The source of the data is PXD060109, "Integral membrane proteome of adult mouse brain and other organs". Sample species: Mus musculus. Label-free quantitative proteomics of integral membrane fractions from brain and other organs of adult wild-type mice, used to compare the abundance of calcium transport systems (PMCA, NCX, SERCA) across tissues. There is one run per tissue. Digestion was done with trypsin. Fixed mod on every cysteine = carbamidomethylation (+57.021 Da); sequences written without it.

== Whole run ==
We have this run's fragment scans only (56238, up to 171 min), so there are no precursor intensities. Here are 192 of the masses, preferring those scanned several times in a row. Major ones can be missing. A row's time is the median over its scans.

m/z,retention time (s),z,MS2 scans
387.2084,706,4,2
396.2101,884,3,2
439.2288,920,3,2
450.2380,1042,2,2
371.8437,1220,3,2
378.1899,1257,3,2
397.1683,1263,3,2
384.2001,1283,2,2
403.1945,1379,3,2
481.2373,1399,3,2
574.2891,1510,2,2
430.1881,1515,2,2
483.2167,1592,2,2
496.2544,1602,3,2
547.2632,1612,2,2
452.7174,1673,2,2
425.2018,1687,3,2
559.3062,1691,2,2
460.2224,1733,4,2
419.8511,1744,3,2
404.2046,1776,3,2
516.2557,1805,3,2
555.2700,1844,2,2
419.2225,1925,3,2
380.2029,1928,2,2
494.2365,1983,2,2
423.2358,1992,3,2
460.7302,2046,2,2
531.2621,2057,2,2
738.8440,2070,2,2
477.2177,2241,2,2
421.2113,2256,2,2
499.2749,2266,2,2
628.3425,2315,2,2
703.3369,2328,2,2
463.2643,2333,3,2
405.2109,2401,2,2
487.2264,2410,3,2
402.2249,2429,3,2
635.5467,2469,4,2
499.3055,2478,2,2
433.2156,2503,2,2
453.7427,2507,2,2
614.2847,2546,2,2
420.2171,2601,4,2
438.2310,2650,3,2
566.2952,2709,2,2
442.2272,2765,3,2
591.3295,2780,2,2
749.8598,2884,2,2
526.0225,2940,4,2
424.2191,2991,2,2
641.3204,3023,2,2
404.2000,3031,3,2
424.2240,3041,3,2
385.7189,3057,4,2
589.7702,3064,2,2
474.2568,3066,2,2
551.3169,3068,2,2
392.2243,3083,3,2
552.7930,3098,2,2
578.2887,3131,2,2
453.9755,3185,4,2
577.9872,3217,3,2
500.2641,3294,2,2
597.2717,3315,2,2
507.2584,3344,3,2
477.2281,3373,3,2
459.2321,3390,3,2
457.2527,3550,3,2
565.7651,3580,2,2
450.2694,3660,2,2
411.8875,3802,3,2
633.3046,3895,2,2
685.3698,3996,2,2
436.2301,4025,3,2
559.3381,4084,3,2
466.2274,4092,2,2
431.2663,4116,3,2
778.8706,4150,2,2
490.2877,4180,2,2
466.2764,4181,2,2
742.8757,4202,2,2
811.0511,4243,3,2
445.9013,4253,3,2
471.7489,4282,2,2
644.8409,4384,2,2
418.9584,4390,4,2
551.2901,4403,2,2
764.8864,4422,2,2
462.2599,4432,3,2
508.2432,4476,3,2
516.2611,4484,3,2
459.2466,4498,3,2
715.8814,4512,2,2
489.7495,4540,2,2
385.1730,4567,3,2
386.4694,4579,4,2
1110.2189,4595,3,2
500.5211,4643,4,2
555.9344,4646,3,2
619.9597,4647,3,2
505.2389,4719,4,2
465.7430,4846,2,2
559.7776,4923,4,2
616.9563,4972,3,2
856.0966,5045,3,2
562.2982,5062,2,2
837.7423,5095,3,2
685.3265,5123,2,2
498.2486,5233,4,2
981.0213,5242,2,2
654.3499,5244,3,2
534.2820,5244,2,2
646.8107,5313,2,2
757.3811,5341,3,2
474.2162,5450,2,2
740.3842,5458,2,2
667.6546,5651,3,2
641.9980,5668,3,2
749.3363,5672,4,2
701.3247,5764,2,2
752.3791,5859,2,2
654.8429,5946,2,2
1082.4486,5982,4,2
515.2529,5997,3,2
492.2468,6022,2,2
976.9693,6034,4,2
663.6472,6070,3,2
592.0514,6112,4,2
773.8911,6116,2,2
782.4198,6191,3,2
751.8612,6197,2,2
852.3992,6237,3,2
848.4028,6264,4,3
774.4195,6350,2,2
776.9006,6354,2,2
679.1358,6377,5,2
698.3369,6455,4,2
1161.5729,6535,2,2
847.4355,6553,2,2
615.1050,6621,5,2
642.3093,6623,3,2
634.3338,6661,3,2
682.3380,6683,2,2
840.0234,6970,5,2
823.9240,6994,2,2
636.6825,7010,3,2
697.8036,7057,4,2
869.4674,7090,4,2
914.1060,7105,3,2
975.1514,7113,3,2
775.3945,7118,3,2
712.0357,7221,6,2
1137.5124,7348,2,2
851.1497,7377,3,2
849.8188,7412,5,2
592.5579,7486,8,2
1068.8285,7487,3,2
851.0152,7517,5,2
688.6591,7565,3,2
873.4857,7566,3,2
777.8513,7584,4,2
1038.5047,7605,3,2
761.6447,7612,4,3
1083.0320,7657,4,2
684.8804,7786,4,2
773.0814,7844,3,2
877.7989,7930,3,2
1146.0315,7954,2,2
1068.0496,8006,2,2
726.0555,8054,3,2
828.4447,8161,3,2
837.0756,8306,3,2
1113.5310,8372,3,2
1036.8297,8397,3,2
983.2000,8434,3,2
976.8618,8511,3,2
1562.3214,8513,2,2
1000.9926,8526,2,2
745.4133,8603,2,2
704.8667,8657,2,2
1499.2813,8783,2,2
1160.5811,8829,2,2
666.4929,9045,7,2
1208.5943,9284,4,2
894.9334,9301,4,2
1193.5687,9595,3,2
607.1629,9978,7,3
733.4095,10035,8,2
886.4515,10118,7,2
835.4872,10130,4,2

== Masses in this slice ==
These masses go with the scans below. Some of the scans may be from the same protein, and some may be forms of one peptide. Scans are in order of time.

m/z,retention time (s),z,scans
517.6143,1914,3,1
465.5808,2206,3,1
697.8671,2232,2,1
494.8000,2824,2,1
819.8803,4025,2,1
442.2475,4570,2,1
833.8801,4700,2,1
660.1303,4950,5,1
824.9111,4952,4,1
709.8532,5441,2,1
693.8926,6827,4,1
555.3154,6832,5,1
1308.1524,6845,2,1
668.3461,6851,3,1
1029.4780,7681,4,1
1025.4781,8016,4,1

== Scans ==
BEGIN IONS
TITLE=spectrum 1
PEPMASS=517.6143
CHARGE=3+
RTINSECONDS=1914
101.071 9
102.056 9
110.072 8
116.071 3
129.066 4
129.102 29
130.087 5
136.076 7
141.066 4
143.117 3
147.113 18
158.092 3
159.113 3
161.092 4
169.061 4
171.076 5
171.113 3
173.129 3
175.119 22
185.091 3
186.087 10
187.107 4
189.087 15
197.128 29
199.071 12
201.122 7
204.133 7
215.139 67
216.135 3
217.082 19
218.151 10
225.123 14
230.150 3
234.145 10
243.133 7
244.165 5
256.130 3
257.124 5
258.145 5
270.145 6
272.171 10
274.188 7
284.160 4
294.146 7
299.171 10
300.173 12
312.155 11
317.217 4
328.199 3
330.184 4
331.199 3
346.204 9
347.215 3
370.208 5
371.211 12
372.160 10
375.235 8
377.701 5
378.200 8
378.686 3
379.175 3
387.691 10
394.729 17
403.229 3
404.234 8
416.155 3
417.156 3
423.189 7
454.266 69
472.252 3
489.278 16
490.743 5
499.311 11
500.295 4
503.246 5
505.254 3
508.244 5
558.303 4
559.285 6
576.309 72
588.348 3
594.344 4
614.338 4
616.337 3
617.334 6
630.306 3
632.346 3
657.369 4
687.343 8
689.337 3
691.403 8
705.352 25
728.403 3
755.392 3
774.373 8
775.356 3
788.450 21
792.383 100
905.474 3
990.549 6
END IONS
Rank 1: TSVSSVTTPPPHGKR
Match confidence: good, 90%
Other candidates: none in contention
Protein: Voltage-dependent L-type calcium channel subunit beta-1 (Cacnb1, A2A542)
Peak labels: y1 (175.119) | y7 (788.450) | y7 2+ (394.729) | b2 (189.087) | y6 2+ (346.204) | immonium H (110.072) | y6 (691.403) | y9 (990.549) | b3-H2O (270.145) | b2-H2O (171.076) | y5 (594.344) | a2 (161.092) | y1-NH3 (158.092) | y12 2+ (632.346)

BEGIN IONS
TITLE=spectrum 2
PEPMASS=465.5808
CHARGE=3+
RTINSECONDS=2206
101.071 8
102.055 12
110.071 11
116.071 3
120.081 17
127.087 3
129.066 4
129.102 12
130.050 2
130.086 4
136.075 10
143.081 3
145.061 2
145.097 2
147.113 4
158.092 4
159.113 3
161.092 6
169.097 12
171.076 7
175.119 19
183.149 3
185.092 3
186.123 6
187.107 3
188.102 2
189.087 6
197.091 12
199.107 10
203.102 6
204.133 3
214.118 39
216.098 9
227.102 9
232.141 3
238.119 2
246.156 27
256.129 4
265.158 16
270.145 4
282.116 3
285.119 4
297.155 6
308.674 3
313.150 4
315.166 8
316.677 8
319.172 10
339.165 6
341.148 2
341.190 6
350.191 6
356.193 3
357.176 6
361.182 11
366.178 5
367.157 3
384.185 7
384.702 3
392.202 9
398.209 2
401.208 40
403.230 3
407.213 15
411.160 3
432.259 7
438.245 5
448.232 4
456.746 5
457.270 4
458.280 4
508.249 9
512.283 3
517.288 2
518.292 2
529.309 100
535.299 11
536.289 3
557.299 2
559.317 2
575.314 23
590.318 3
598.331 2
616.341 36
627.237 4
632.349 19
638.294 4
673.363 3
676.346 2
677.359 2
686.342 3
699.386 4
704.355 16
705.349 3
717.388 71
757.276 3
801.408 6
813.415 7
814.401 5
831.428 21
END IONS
Compared with scan 1, this peptide measures about 156.10 Da lighter. Shared peaks include that scan's b2. Shifted by that mass, divided by the ion's charge: scan 1's y5 to 438.245 (y4 here), y6 to 535.299 (y5 here), y7 to 632.349 (y6 here), y7 2+ to 316.677 (y6 2+ here).
Rank 1: TSVSSVTTPPPHGK
Match confidence: good, 90%
Other candidates: none in contention
Protein: Voltage-dependent L-type calcium channel subunit beta-1 (Cacnb1, A2A542)
Peak labels: y6 (632.349) | y1-H2O (129.102) | immonium H (110.071) | y5 (535.299) | y6 2+ (316.677) | b2-H2O (171.076) | y2-H2O (186.123) | b4-H2O (357.176) | b2 (189.087) | y3 (341.190) | a2 (161.092) | y4 (438.245) | b3-H2O (270.145) | y1 (147.113) | y1-NH3 (130.086) | y2 (204.133) | y2-NH3 (187.107)
Apparently also in the isolation window: VNTSPISGR, 2+, precursor 465.75. Ions: y1 (175.119) | b2 (214.118) | y2 (232.141) | b3 (315.166) | y3 (319.172) | y5 (529.309) | y6 (616.341) | y7 (717.388) | y8 (831.428)

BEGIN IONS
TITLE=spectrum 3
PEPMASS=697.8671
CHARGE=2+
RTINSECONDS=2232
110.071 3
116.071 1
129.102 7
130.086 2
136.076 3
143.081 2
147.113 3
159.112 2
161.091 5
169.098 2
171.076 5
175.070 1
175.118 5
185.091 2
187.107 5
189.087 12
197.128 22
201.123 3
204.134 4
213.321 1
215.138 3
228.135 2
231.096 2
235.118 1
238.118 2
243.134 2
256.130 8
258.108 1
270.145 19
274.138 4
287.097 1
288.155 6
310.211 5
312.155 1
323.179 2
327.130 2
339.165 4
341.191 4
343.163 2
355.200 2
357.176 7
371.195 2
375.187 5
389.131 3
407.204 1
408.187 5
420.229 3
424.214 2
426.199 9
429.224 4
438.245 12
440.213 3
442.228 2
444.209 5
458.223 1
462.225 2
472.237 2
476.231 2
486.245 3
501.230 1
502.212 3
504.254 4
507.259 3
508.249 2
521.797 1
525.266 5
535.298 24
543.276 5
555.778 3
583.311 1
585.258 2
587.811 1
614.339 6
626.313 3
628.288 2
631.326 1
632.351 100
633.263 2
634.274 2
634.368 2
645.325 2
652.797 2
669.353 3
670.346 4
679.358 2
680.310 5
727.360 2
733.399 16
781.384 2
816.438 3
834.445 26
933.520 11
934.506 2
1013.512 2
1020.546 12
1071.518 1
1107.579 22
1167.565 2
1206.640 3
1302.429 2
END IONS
The same neutral mass as scan 2, in a different charge state and at about the same time. The peaks in common include scan 2's b2, y1, y2, y3, y4, y5 and y6.
Rank 1: TSVSSVTTPPPHGK
Match confidence: firm, 99%
Other candidates: none in contention
Protein: Voltage-dependent L-type calcium channel subunit beta-1 (Cacnb1, A2A542)
Peak labels: y6 (632.351) | y8 (834.445) | y5 (535.298) | y11 (1107.579) | b3-H2O (270.145) | y7 (733.399) | b2 (189.087) | y10 (1020.546) | y4 (438.245) | y9 (933.520) | internal SVS-H2O (256.130) | y1-H2O (129.102) | b4-H2O (357.176) | b3 (288.155) | y2-NH3 (187.107) | b2-H2O (171.076) | b6-H2O (543.276) | b4 (375.187) | a2 (161.091) | b5-H2O (444.209) | y3 (341.191) | internal PPPH (429.224) | y2 (204.134) | internal SVS (274.138) | immonium H (110.071) | y8-H2O (816.438) | y1 (147.113) | internal PPPHG (486.245) | internal VT (201.123) | y12 (1206.640) | y1-NH3 (130.086) | internal SS (175.070) | internal PH (235.118)

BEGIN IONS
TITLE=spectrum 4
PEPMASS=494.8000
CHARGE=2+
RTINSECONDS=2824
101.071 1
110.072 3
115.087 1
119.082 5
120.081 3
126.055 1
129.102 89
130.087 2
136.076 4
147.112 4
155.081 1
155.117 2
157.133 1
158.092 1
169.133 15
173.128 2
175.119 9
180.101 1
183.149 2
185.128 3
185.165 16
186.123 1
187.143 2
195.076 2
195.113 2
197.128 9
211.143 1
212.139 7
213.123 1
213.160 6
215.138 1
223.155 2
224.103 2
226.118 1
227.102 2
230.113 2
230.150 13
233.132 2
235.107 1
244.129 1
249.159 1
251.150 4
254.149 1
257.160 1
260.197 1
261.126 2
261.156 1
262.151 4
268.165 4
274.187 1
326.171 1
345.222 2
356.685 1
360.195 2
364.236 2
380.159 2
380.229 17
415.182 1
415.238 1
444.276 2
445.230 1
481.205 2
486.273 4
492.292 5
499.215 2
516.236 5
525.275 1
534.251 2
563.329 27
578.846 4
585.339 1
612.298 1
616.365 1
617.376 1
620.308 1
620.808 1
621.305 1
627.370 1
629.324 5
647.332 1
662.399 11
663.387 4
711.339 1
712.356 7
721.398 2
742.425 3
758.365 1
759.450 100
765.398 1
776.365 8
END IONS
Rank 1: TKPVAFAVR
Match confidence: firm, 99%
Other candidates: none in contention
Protein: Voltage-dependent L-type calcium channel subunit beta-1 (Cacnb1, A2A542) (or a close relative)
Peak labels: y7 (759.450) | y5 (563.329) | y7 2+ (380.229) | internal PV-CO (169.133) | b2 (230.150) | y6 (662.399) | y1 (175.119) | internal PV (197.128) | b2-H2O (212.139) | y4 (492.292) | internal PVA (268.165) | internal PVAFA (486.273) | immonium F (120.081) | y7-NH3 (742.425) | y3 (345.222) | y8 2+ (444.276) | y2 (274.187) | y1-NH3 (158.092) | internal PVAFAV (585.339) | b5 2+ (249.159) | b2-NH3 (213.123) | y2-NH3 (257.160)

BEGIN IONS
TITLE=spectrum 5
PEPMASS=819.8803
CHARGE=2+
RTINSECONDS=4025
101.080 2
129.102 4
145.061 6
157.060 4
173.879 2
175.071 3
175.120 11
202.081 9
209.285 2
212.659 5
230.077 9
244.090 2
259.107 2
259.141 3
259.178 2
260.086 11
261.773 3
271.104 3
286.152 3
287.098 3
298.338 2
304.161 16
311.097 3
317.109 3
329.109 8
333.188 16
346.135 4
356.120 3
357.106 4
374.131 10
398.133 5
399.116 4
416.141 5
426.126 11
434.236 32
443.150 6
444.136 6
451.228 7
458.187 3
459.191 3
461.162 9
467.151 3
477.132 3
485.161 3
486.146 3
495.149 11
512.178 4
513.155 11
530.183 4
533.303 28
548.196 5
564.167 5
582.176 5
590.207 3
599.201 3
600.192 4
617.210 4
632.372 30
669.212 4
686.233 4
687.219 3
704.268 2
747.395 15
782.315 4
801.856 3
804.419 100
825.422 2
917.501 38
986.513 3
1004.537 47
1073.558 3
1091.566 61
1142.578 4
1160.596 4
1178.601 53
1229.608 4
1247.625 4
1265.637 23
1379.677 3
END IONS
Rank 1: SGDNSSSSLGDVVTGTR
Match confidence: firm, 99%
Other candidates: none in contention
Protein: Voltage-dependent L-type calcium channel subunit beta-1 (Cacnb1, A2A542)
Peak labels: y8 (804.419) | y11 (1091.566) | y12 (1178.601) | y10 (1004.537) | y9 (917.501) | y4 (434.236) | y6 (632.372) | y5 (533.303) | y13 (1265.637) | y3 (333.188) | y7 (747.395) | b3 (260.086) | y1 (175.120) | b4 (374.131) | internal DN (230.077) | internal NS (202.081) | b5 (461.162) | b2 (145.061) | b5-NH3 (444.136) | b5-H2O (443.150) | b6 (548.196) | b7-H2O (617.210) | b6-H2O (530.183) | internal SS-H2O (157.060) | b4-NH3 (357.106) | y13-H2O (1247.625) | y12-H2O (1160.596) | a4 (346.135) | b4-H2O (356.120) | internal DNS (317.109) | y11-H2O (1073.558) | y14 (1379.677) | internal SS (175.071) | internal GDN (287.098) | y2-NH3 (259.141)

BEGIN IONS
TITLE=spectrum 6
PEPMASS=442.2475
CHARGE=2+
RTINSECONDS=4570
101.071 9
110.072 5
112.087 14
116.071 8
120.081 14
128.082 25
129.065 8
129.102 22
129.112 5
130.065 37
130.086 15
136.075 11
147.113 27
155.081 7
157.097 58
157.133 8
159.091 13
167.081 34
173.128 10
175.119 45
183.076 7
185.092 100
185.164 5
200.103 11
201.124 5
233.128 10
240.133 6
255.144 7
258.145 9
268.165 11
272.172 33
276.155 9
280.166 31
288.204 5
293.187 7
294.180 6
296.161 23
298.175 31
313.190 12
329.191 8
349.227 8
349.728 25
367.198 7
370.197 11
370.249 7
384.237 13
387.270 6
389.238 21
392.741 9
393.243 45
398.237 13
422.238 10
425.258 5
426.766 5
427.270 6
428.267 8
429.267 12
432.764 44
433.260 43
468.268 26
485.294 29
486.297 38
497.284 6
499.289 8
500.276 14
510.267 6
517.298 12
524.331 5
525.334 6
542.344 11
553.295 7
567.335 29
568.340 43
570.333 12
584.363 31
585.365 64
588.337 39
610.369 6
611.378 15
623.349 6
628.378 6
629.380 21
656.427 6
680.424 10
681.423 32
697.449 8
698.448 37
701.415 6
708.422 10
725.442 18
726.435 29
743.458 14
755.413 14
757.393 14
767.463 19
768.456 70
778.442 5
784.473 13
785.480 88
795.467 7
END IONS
Rank 1: (pyro)-QALAQLEK
Match confidence: good, 90%
Other candidates: none in contention
Protein: Voltage-dependent L-type calcium channel subunit beta-1 (Cacnb1, A2A542)
Peak labels: y5 (588.337) | y1 (147.113) | b3 (296.161) | y1-H2O (129.102) | y3 (389.238) | y1-NH3 (130.086) | y4-NH3 (500.276) | y4 (517.298) | a3 (268.165) | immonium Q (101.071) | y2-H2O (258.145) | y2 (276.155) | y4-H2O (499.289) | b2 (183.076) | b4 (367.198) | a2 (155.081) | y6 (701.415)

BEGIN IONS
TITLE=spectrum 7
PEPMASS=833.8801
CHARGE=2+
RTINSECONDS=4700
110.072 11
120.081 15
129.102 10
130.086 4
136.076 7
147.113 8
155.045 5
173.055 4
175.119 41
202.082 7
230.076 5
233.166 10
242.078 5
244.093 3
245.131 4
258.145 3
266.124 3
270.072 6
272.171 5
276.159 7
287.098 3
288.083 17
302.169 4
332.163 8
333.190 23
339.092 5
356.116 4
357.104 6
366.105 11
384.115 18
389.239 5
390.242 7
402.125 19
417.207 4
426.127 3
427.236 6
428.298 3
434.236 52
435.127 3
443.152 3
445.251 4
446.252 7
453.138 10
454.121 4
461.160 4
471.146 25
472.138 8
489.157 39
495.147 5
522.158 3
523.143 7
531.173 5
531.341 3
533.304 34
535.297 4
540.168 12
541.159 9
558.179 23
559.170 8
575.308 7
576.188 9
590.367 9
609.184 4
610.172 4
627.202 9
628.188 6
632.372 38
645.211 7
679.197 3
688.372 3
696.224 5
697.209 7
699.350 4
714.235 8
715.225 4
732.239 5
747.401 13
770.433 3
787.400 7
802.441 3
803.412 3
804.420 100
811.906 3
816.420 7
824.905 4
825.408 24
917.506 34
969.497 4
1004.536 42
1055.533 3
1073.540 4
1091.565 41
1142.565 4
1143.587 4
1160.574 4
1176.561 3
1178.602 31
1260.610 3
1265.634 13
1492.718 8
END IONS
Relative to scan 5, the neutral mass is about 28.00 Da heavier. The peaks in common include scan 5's y6, y7, y8, y9, y10, y11, y12 and y13. Shifted by that mass: that scan's b2 to 173.055, b3 to 288.083, b4 to 402.125, b5 to 489.157, b6 to 576.188.
Rank 1: (fo)-SGDNSSSSLGDVVTGTR
Match confidence: fair, 75%
Other candidates: S(fo)GDNSSSSLGDVVTGTR - speculative, 15%
Protein: Voltage-dependent L-type calcium channel subunit beta-1 (Cacnb1, A2A542)
Peak labels (first sequence): y8 (804.420) | y4 (434.236) | y10 (1004.536) | y11 (1091.565) | y1 (175.119) | b5 (489.157) | y6 (632.372) | y5 (533.304) | y9 (917.506) | y12 (1178.602) | b5-H2O (471.146) | y3 (333.190) | b6-H2O (558.179) | b4 (402.125) | b4-H2O (384.115) | b3 (288.083) | y7 (747.401) | y13 (1265.634) | b6 (576.188) | y8-NH3 (787.400) | internal NS (202.082) | b7-H2O (645.211) | b3-H2O (270.072) | internal DN (230.076) | b2-H2O (155.045) | b8-H2O (732.239) | y4-NH3 (417.207) | b2 (173.055) | a5 (461.160) | internal GDN (287.098) | internal SLG (258.145)

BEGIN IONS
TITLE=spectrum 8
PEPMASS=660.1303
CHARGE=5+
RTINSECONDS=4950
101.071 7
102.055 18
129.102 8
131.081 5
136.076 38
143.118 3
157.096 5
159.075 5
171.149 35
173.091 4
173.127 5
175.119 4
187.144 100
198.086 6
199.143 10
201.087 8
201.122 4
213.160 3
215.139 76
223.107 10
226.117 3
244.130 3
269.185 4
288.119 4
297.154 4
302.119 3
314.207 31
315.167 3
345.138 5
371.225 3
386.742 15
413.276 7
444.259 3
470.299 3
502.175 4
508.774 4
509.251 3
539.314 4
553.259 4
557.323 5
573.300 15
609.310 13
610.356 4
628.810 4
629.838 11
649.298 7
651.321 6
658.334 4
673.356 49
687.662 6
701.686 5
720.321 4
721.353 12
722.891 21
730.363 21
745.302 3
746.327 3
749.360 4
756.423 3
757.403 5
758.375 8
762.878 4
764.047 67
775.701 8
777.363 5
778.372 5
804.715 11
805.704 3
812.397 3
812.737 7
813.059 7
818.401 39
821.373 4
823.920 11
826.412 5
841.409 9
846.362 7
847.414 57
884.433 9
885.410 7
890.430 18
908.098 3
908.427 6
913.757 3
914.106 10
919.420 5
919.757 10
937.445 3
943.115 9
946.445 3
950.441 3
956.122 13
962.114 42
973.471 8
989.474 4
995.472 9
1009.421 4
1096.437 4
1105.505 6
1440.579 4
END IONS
Rank 1: TLVVGSAESYTSRPSDSDVSLEEDREALRK
Match confidence: firm, 99%
Other candidates: none in contention
Protein: Voltage-dependent L-type calcium channel subunit beta-1 (Cacnb1, A2A542)
Peak labels: a2 (187.144) | b2 (215.139) | y20 3+ (764.047) | y22 3+ (847.414) | y11 2+ (673.356) | y26 3+ (962.114) | y21 3+ (818.401) | immonium Y (136.076) | internal VV-CO (171.149) | b3 (314.207) | y19 3+ (730.363) | y12 2+ (722.891) | y23 3+ (890.430) | immonium E (102.055) | y9 2+ (573.300) | y6 2+ (386.742) | y10 2+ (629.838) | y14 2+ (823.920) | internal VV (199.143) | y24 3+ (914.106) | y25 3+ (943.115) | internal AE (201.087) | y1-H2O (129.102) | y17 2+ (973.471) | b4 (413.276) | internal SL-CO (173.127) | internal SA-CO (131.081) | b8 (757.403) | b6 (557.323) | internal SA (159.075) | internal GSAE (345.138) | internal VG (157.096) | internal PSDSD (502.175) | internal SL (201.122) | y8 2+ (508.774) | internal SAE (288.119) | b6-H2O (539.314) | internal AE-CO (173.091) | b7-H2O (610.356) | b26 3+ (937.445) | b5 (470.299) | internal LV (213.160) | y7 2+ (444.259) | internal VGS-H2O (226.117) | internal VGSA (315.167) | internal VGS (244.130)

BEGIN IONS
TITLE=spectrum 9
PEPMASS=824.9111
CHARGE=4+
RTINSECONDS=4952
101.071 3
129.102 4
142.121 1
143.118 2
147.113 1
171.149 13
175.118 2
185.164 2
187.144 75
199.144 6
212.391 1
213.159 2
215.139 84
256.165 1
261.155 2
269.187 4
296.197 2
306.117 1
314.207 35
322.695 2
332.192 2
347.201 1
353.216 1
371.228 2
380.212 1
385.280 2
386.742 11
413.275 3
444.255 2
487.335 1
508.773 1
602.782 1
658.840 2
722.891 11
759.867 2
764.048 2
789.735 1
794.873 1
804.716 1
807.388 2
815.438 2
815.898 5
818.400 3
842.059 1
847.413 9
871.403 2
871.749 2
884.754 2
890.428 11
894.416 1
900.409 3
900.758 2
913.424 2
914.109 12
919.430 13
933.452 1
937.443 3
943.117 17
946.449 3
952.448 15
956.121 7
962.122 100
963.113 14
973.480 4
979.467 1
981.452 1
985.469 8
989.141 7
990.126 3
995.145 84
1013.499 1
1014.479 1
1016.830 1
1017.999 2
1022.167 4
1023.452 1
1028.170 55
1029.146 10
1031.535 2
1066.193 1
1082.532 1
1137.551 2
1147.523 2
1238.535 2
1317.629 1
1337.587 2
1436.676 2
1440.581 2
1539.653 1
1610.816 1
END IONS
The same neutral mass as scan 8, in a different charge state and at about the same time. Recurring here: that scan's y17 2+, y20 3+, y21 3+, y22 3+, y23 3+, y24 3+, y25 3+ and y26 3+.
Rank 1: TLVVGSAESYTSRPSDSDVSLEEDREALRK
Match confidence: firm, 99%
Other candidates: none in contention
Protein: Voltage-dependent L-type calcium channel subunit beta-1 (Cacnb1, A2A542)
Peak labels: y26 3+ (962.122) | b2 (215.139) | y27 3+ (995.145) | a2 (187.144) | y28 3+ (1028.170) | b3 (314.207) | y25 3+ (943.117) | internal VV-CO (171.149) | y24 3+ (914.109) | y12 2+ (722.891) | y23 3+ (890.428) | y6 2+ (386.742) | y22 3+ (847.413) | internal VV (199.144) | y17 2+ (973.480) | y1-H2O (129.102) | b4 (413.275) | b26 3+ (937.443) | y21 3+ (818.400) | b15-NH3 2+ (759.867) | y7 2+ (444.255) | internal LV-CO (185.164) | y20 3+ (764.048) | b3-H2O (296.197) | internal LV (213.159) | a4 (385.280) | y8 2+ (508.773) | y4 (487.335) | b25 3+ (894.416) | internal VVG (256.165) | y1 (147.113)

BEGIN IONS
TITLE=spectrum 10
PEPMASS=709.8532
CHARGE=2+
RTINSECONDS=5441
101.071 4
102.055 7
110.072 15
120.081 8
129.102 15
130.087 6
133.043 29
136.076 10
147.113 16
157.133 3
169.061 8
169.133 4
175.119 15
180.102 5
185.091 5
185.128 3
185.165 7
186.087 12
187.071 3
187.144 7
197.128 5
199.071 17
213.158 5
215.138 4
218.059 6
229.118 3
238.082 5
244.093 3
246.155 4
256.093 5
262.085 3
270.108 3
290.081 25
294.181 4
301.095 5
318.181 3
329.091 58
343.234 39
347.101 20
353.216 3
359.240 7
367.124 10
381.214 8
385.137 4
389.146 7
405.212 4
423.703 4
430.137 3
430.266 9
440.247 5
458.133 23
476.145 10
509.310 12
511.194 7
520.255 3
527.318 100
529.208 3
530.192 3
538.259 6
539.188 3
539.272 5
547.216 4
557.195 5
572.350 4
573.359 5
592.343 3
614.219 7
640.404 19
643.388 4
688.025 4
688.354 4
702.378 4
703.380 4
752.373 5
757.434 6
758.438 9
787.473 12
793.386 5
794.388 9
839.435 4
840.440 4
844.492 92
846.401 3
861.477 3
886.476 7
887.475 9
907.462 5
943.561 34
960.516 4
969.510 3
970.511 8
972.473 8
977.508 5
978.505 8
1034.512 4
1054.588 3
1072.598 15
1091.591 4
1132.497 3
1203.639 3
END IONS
Rank 1: EGCEVGFIPSPVK
Match confidence: firm, 99%
Other candidates: none in contention
Protein: Voltage-dependent L-type calcium channel subunit beta-1 (Cacnb1, A2A542)
Peak labels: y5 (527.318) | y8 (844.492) | b3-H2O (329.091) | y3 (343.234) | y9 (943.561) | immonium C(cam) (133.043) | internal CE (290.081) | b4-H2O (458.133) | b3 (347.101) | y6 (640.404) | y1 (147.113) | y1-H2O (129.102) | y10 (1072.598) | y5-H2O (509.310) | y7 (787.473) | b4 (476.145) | y4 (430.266) | b2-H2O (169.061) | internal PSPV (381.214) | immonium F (120.081) | b6-H2O (614.219) | internal CEV (389.146) | a1 (102.055) | internal GC (218.059) | y1-NH3 (130.087) | internal PV (197.128) | internal PS (185.091) | internal PV-CO (169.133) | b2 (187.071) | internal CE-CO (262.085) | internal GFI (318.181) | internal EV (229.118) | y10-H2O (1054.588)

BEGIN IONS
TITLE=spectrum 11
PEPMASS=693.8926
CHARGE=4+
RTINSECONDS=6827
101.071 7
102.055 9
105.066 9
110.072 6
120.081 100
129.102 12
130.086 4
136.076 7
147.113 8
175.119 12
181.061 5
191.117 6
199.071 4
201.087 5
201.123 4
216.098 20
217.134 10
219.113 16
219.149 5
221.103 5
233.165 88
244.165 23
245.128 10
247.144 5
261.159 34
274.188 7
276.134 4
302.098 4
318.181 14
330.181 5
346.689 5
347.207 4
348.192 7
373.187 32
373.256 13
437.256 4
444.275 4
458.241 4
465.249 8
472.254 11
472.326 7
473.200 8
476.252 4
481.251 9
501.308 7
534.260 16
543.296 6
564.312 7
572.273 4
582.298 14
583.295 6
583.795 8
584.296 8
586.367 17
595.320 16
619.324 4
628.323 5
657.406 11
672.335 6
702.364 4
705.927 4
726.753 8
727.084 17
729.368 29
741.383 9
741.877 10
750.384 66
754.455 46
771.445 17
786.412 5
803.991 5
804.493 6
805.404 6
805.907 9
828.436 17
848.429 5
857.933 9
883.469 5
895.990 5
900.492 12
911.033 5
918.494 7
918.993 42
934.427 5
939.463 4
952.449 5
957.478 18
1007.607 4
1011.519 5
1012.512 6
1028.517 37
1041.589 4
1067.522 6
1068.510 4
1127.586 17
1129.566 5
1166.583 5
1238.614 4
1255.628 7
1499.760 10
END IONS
Rank 1: KTEHVPPYDVVPSMRPIILVGPSLK
Match confidence: good, 90%
Other candidates: none in contention
Protein: Voltage-dependent L-type calcium channel subunit beta-1 (Cacnb1, A2A542)
Peak labels: y14 2+ (754.455) | y20 3+ isotope (727.084) | b5 (595.320) | b9 2+ (534.260) | y1-H2O (129.102) | immonium E (102.055) | y1 (147.113) | y20 3+ (726.753) | b10 2+ isotope (584.296) | b10 2+ (583.795) | y5 (501.308) | immonium Y (136.076) | b9 (1067.522) | immonium H (110.072) | y15 2+ isotope (804.493) | b10 (1166.583) | b6 2+ (346.689) | y15 2+ (803.991) | y17 2+ (911.033) | y1-NH3 (130.086) | y4 (444.275) | y13 2+ (705.927)

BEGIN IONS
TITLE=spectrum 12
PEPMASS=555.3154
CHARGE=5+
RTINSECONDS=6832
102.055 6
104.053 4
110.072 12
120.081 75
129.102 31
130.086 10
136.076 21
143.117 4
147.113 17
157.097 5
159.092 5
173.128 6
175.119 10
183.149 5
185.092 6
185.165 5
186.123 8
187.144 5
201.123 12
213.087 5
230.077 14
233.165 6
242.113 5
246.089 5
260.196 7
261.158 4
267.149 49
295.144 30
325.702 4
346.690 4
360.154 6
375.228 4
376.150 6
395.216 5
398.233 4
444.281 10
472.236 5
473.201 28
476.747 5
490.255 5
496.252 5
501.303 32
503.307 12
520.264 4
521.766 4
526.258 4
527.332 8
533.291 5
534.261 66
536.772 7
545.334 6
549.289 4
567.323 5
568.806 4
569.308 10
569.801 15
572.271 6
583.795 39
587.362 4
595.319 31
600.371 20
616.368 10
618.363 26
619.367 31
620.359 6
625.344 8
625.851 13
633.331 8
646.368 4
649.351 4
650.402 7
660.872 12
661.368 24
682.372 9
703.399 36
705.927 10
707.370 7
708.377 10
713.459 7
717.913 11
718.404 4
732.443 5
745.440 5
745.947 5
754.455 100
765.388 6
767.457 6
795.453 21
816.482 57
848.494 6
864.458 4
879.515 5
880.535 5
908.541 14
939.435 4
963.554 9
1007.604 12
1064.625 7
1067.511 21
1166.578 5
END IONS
The same neutral mass as scan 11, in a different charge state and at about the same time. Shared peaks include that scan's b9 2+, b10, b10 2+, y1, y4, y5, y13 2+ and y14 2+.
Rank 1: KTEHVPPYDVVPSMRPIILVGPSLK
Match confidence: firm, 99%
Other candidates: none in contention
Protein: Voltage-dependent L-type calcium channel subunit beta-1 (Cacnb1, A2A542)
Peak labels: y14 2+ (754.455) | b9 2+ (534.261) | b10 2+ (583.795) | y5 (501.303) | b5 (595.319) | y1-H2O (129.102) | internal PPYD (473.201) | b9 (1067.511) | immonium Y (136.076) | y6 (600.371) | y1 (147.113) | y14 3+ (503.307) | immonium H (110.072) | y13 2+ (705.927) | y1-NH3 (130.086) | y4 (444.281) | internal PSMRPI (682.372) | b11 2+ (633.331) | y2 (260.196) | y7 (713.459) | internal PPYDV (572.271) | internal PYD (376.150) | immonium E (102.055) | y14-NH3 2+ (745.947) | a5 (567.323) | internal GPS (242.113) | b4 (496.252) | b8 2+ (476.747) | b7 2+ (395.216) | internal PSMR (472.236) | b10 (1166.578) | immonium M (104.053) | b6 2+ (346.690)
Apparently also in the isolation window: FFLSAGLIDK, 2+, precursor 555.81. Ions: b2 (295.144) | y6 (616.368) | y7 (703.399) | y8 (816.482) | y9 (963.554)

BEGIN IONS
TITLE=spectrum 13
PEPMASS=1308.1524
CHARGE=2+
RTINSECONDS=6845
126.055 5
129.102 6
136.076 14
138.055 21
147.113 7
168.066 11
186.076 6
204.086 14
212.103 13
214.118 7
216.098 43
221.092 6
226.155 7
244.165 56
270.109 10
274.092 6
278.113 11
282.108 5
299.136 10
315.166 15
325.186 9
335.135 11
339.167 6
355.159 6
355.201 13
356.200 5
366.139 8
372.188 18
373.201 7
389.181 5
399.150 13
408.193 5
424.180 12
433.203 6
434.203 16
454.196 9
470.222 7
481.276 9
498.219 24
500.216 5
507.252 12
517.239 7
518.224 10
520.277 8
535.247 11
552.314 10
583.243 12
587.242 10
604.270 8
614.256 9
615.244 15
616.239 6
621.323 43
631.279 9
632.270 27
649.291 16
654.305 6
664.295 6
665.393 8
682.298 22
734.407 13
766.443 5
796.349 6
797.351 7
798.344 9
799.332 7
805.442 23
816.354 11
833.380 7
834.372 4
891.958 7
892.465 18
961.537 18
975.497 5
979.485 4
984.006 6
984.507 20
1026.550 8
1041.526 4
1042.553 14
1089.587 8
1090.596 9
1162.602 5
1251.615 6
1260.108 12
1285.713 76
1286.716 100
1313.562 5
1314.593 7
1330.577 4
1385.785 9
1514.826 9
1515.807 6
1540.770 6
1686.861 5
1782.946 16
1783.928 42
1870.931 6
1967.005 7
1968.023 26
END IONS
Rank 1: TNVGYNPSPGDEVPVQGVAITFEPK
Match confidence: firm, 99%
Other candidates: none in contention
Protein: Voltage-dependent L-type calcium channel subunit beta-1 (Cacnb1, A2A542)
Peak labels: y12 isotope (1286.716) | y12 (1285.713) | y2 (244.165) | y5 (621.323) | b2 (216.098) | b6-NH3 (632.270) | internal PGDEV (498.219) | y7 (805.442) | y9 (961.537) | b4 (372.188) | b6 (649.291) | y17 (1782.946) | internal NVGY (434.203) | b3 (315.166) | immonium Y (136.076) | y3-H2O (355.201) | internal NP (212.103) | y6 (734.407) | internal PGDE (399.150) | a5 (507.252) | internal GYN (335.135) | b5 (535.247) | b8-NH3 (816.354) | internal YN (278.113) | internal PGD (270.109) | internal NPS (299.136) | b5-NH3 (518.224) | internal PVQGVA (552.314) | internal PVQ (325.186) | b6-H2O (631.279) | internal PVQGV (481.276) | internal PSPGD (454.196) | y10 isotope (1090.596) | y4 (520.277) | y10 (1089.587) | y2-H2O (226.155) | b5-H2O (517.239) | y17 2+ (891.958) | y19 (1967.005) | y3 (373.201) | b8 (833.380) | internal NV (214.118) | y1 (147.113) | y1-H2O (129.102) | b4-NH3 (355.159) | internal GY (221.092) | y19 2+ (984.006) | internal PSPG (339.167) | y19-NH3 2+ (975.497) | b13-NH3 (1313.562) | b13 (1330.577)

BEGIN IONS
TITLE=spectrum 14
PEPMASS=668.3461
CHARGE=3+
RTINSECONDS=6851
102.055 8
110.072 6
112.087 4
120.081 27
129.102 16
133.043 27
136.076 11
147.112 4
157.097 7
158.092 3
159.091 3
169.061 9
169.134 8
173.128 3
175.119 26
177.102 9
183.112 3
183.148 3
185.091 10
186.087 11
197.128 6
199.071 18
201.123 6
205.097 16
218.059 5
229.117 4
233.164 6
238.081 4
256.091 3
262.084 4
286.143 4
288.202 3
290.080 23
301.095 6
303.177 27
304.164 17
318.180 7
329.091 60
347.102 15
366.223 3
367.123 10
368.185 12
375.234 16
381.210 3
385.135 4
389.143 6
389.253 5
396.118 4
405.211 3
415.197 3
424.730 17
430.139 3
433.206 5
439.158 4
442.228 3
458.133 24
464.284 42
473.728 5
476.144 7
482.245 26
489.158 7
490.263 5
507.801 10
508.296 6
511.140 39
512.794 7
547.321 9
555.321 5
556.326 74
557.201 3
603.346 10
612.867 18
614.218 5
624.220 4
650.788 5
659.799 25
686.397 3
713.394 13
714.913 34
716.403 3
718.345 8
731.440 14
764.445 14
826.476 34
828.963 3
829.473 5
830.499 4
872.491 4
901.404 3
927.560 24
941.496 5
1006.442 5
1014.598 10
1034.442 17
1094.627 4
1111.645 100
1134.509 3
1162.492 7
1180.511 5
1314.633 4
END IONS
Compared with scan 10, the neutral mass is about 584.32 Da heavier. The peaks in common include scan 10's b3 and b4. Moved by the same mass: scan 10's y1 to 731.440 (y6 here), y3 to 927.560 (y8 here), y4 to 1014.598 (y9 here), y5 to 1111.645 (y10 here).
Rank 1: EGCEVGFIPSPVKLDSLR
Match confidence: firm, 99%
Other candidates: none in contention
Protein: Voltage-dependent L-type calcium channel subunit beta-1 (Cacnb1, A2A542)
Peak labels: y10 (1111.645) | y10 2+ (556.326) | b3-H2O (329.091) | y8 2+ (464.284) | y13 2+ (714.913) | immonium F (120.081) | immonium C(cam) (133.043) | y1 (175.119) | b4-H2O (458.133) | y8 (927.560) | internal CE (290.080) | y11 2+ (612.867) | internal VGF (304.164) | internal VG-CO (129.102) | internal GF (205.097) | y3 (375.234) | b3 (347.102) | y14 2+ (764.445) | y6 (731.440) | y9 2+ (507.801) | y5 (603.346) | y9 (1014.598) | internal PS (185.091) | internal GF-CO (177.102) | y10-H2O 2+ (547.321) | b2-H2O (169.061) | a1 (102.055) | internal PV-CO (169.134) | internal VG (157.097) | b4 (476.144) | internal GFI (318.180) | internal SL (201.123) | internal PV (197.128) | y4 (490.263) | b6-H2O (614.218) | internal EVGF (433.206) | internal GC (218.059) | y10-NH3 (1094.627) | immonium R-NH3 (112.087) | internal CE-CO (262.084) | internal EV (229.117) | y15 2+ (828.963) | y6 2+ (366.223) | internal PSPV (381.210) | y12 2+ (686.397) | b5-H2O (557.201) | y2 (288.202) | internal SL-H2O (183.112) | internal SL-CO (173.128) | y1-NH3 (158.092)

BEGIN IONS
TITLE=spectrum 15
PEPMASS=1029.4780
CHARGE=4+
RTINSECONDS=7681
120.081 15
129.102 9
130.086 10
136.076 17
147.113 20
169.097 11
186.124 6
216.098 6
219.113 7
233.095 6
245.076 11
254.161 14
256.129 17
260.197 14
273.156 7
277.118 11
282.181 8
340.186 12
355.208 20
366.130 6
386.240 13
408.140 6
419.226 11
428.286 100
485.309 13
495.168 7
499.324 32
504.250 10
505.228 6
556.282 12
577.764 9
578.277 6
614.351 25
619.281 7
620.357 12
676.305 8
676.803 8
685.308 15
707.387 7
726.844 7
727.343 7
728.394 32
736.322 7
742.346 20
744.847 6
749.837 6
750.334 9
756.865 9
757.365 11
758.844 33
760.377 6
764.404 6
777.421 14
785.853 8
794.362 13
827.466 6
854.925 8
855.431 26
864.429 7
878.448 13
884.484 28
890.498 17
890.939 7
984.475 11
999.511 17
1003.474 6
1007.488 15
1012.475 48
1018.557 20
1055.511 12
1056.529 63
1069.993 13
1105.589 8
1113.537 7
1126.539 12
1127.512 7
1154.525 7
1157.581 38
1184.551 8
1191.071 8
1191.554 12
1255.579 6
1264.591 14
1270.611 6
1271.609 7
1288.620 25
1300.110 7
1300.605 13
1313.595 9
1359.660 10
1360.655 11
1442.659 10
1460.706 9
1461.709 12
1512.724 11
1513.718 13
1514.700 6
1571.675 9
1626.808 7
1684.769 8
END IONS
Rank 1: RPTPPASGNEM(ox)TNFAFELDPLELEEEEAELGEHGGSAK
Match confidence: firm, 99%
Other candidates: none in contention
Protein: Voltage-dependent L-type calcium channel subunit beta-1 (Cacnb1, A2A542)
Peak labels: y19 2+ (1012.475) | b14 2+ (758.844) | y9 (855.431) | y1 (147.113) | b3 (355.208) | y8 (742.346) | internal PAS (256.129) | b10 (1007.488) | immonium F (120.081) | b13 2+ (685.308) | b2 (254.161) | y23 2+ (1264.591) | y24 2+ isotope (1300.605) | b15 2+ (794.362) | b9 (878.448) | y20 2+ (1069.993) | y6 (556.282) | y21 2+ (1126.539) | b6 (620.357) | y11 (1055.511) | internal PLE (340.186) | y10 (984.475) | y5 (419.226) | b10 2+ (504.250) | y1-NH3 (130.086) | y1-H2O (129.102) | b14-NH3 2+ (750.334) | y13 (1313.595) | y15 (1571.675) | b11 2+ (577.764) | b13-NH3 2+ (676.803) | y16 (1684.769) | y12 (1184.551) | b15-NH3 2+ (785.853) | b13-H2O 2+ (676.305) | b11 (1154.525) | y24 2+ (1300.110) | b7 (707.387) | b12-H2O 2+ (619.281) | y19-H2O 2+ (1003.474) | b14-H2O 2+ (749.837) | b8 (764.404) | internal ASG (216.098) | internal FELD (505.228) | b12 (1255.579)

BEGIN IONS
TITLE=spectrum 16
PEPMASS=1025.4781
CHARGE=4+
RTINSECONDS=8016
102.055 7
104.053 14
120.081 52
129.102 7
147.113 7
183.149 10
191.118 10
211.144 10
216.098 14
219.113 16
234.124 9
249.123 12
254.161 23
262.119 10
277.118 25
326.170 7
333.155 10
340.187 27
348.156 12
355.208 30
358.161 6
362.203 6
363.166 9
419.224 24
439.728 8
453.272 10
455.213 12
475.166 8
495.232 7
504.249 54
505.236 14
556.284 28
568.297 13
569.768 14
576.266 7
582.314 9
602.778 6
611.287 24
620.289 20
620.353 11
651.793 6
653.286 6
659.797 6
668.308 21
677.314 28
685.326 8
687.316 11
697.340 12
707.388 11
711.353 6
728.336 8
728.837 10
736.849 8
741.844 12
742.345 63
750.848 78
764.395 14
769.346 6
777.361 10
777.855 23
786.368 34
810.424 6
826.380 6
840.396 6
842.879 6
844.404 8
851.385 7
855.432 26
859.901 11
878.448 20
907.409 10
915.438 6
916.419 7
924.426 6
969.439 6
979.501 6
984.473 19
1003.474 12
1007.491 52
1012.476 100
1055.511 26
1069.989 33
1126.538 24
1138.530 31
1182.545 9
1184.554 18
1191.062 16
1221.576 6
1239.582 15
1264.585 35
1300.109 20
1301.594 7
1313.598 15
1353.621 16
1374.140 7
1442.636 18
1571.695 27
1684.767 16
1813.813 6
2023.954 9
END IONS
Compared with scan 15, the neutral mass is about 16.00 Da lighter. Shared peaks include that scan's y12, y13, y15, y16, y19 2+, y20 2+, y21 2+ and y24 2+. Moved by the same mass, divided by the ion's charge: that scan's b11 to 1138.530, b11 2+ to 569.768, b12 to 1239.582, b13 2+ to 677.314, b14 2+ to 750.848.
Rank 1: RPTPPASGNEMTNFAFELDPLELEEEEAELGEHGGSAK
Match confidence: firm, 99%
Other candidates: none in contention
Protein: Voltage-dependent L-type calcium channel subunit beta-1 (Cacnb1, A2A542)
Peak labels: y19 2+ (1012.476) | b14 2+ (750.848) | y8 (742.345) | b10 2+ (504.249) | immonium F (120.081) | b10 (1007.491) | b15 2+ (786.368) | y20 2+ (1069.989) | b11 (1138.530) | b3 (355.208) | b13 2+ (677.314) | y6 (556.284) | internal PLE (340.187) | y15 (1571.695) | y11 (1055.511) | y9 (855.432) | internal FE (277.118) | y5 (419.224) | b12-H2O 2+ (611.287) | y21 2+ (1126.538) | b2 (254.161) | b15-NH3 2+ (777.855) | b9 (878.448) | y24 2+ (1300.109) | b12 2+ (620.289) | y10 (984.473) | y14 (1442.636) | y12 (1184.554) | b13 (1353.621) | y22 2+ (1191.062) | y16 (1684.767) | internal FA (219.113) | y13 (1313.598) | b12 (1239.582) | b11 2+ (569.768) | immonium M (104.053) | internal TN (216.098) | internal ELDP (455.213) | internal AFE (348.156) | b14-H2O 2+ (741.844) | y19-H2O 2+ (1003.474) | internal FE-CO (249.123) | b6 (620.353) | b7 (707.388) | b16 2+ (859.901) | internal PL (211.144) | internal NF (262.119) | b15-H2O 2+ (777.361) | internal NFA (333.155) | internal PLEL (453.272) | internal PL-CO (183.149) | internal FA-CO (191.118) | y17 2+ (907.409) | y8-NH3 2+ (363.166) | y19 (2023.954) | internal NF-CO (234.124) | internal PLELE (582.314) | y22-NH3 2+ (1182.545) | y7 (685.326) | b9 2+ (439.728) | internal LDP (326.170) | b16-NH3 2+ (851.385) | y1 (147.113) | immonium E (102.055) | y1-H2O (129.102) | internal PLELEE (711.353) | y17 (1813.813) | y4 (362.203) | b12-H2O (1221.576) | y16 2+ (842.879) | b17 2+ (924.426) | a10 (979.501) | internal ELD (358.161)

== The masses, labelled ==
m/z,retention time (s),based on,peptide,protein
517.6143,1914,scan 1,TSVSSVTTPPPHGKR,Cacnb1
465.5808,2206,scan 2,TSVSSVTTPPPHGK,Cacnb1
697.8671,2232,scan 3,TSVSSVTTPPPHGK,Cacnb1
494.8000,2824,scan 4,TKPVAFAVR,Cacnb1 (or a close relative)
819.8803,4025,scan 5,SGDNSSSSLGDVVTGTR,Cacnb1
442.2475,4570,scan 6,(pyro)-QALAQLEK,Cacnb1
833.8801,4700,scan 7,(fo)-SGDNSSSSLGDVVTGTR (site uncertain),Cacnb1
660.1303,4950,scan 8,TLVVGSAESYTSRPSDSDVSLEEDREALRK,Cacnb1
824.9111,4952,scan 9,TLVVGSAESYTSRPSDSDVSLEEDREALRK,Cacnb1
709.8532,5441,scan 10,EGCEVGFIPSPVK,Cacnb1
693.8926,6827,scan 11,KTEHVPPYDVVPSMRPIILVGPSLK,Cacnb1
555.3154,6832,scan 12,KTEHVPPYDVVPSMRPIILVGPSLK,Cacnb1
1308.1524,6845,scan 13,TNVGYNPSPGDEVPVQGVAITFEPK,Cacnb1
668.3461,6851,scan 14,EGCEVGFIPSPVKLDSLR,Cacnb1
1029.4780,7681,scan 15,RPTPPASGNEM(ox)TNFAFELDPLELEEEEAELGEHGGSAK,Cacnb1
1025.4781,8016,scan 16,RPTPPASGNEMTNFAFELDPLELEEEEAELGEHGGSAK,Cacnb1

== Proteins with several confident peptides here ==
- Scans 1, 2, 3, 4, 5, 6, 7, 8, 9, 10, 11, 12, 13, 14, 15 and 16: 11 peptides of Voltage-dependent L-type calcium channel subunit beta-1 (Cacnb1, A2A542). These scans cover residues 7-36, 41-48, 51-84, 105-122, 139-208 and 214-238 of its 477 residues. 1 of the peptides could also come from a close relative.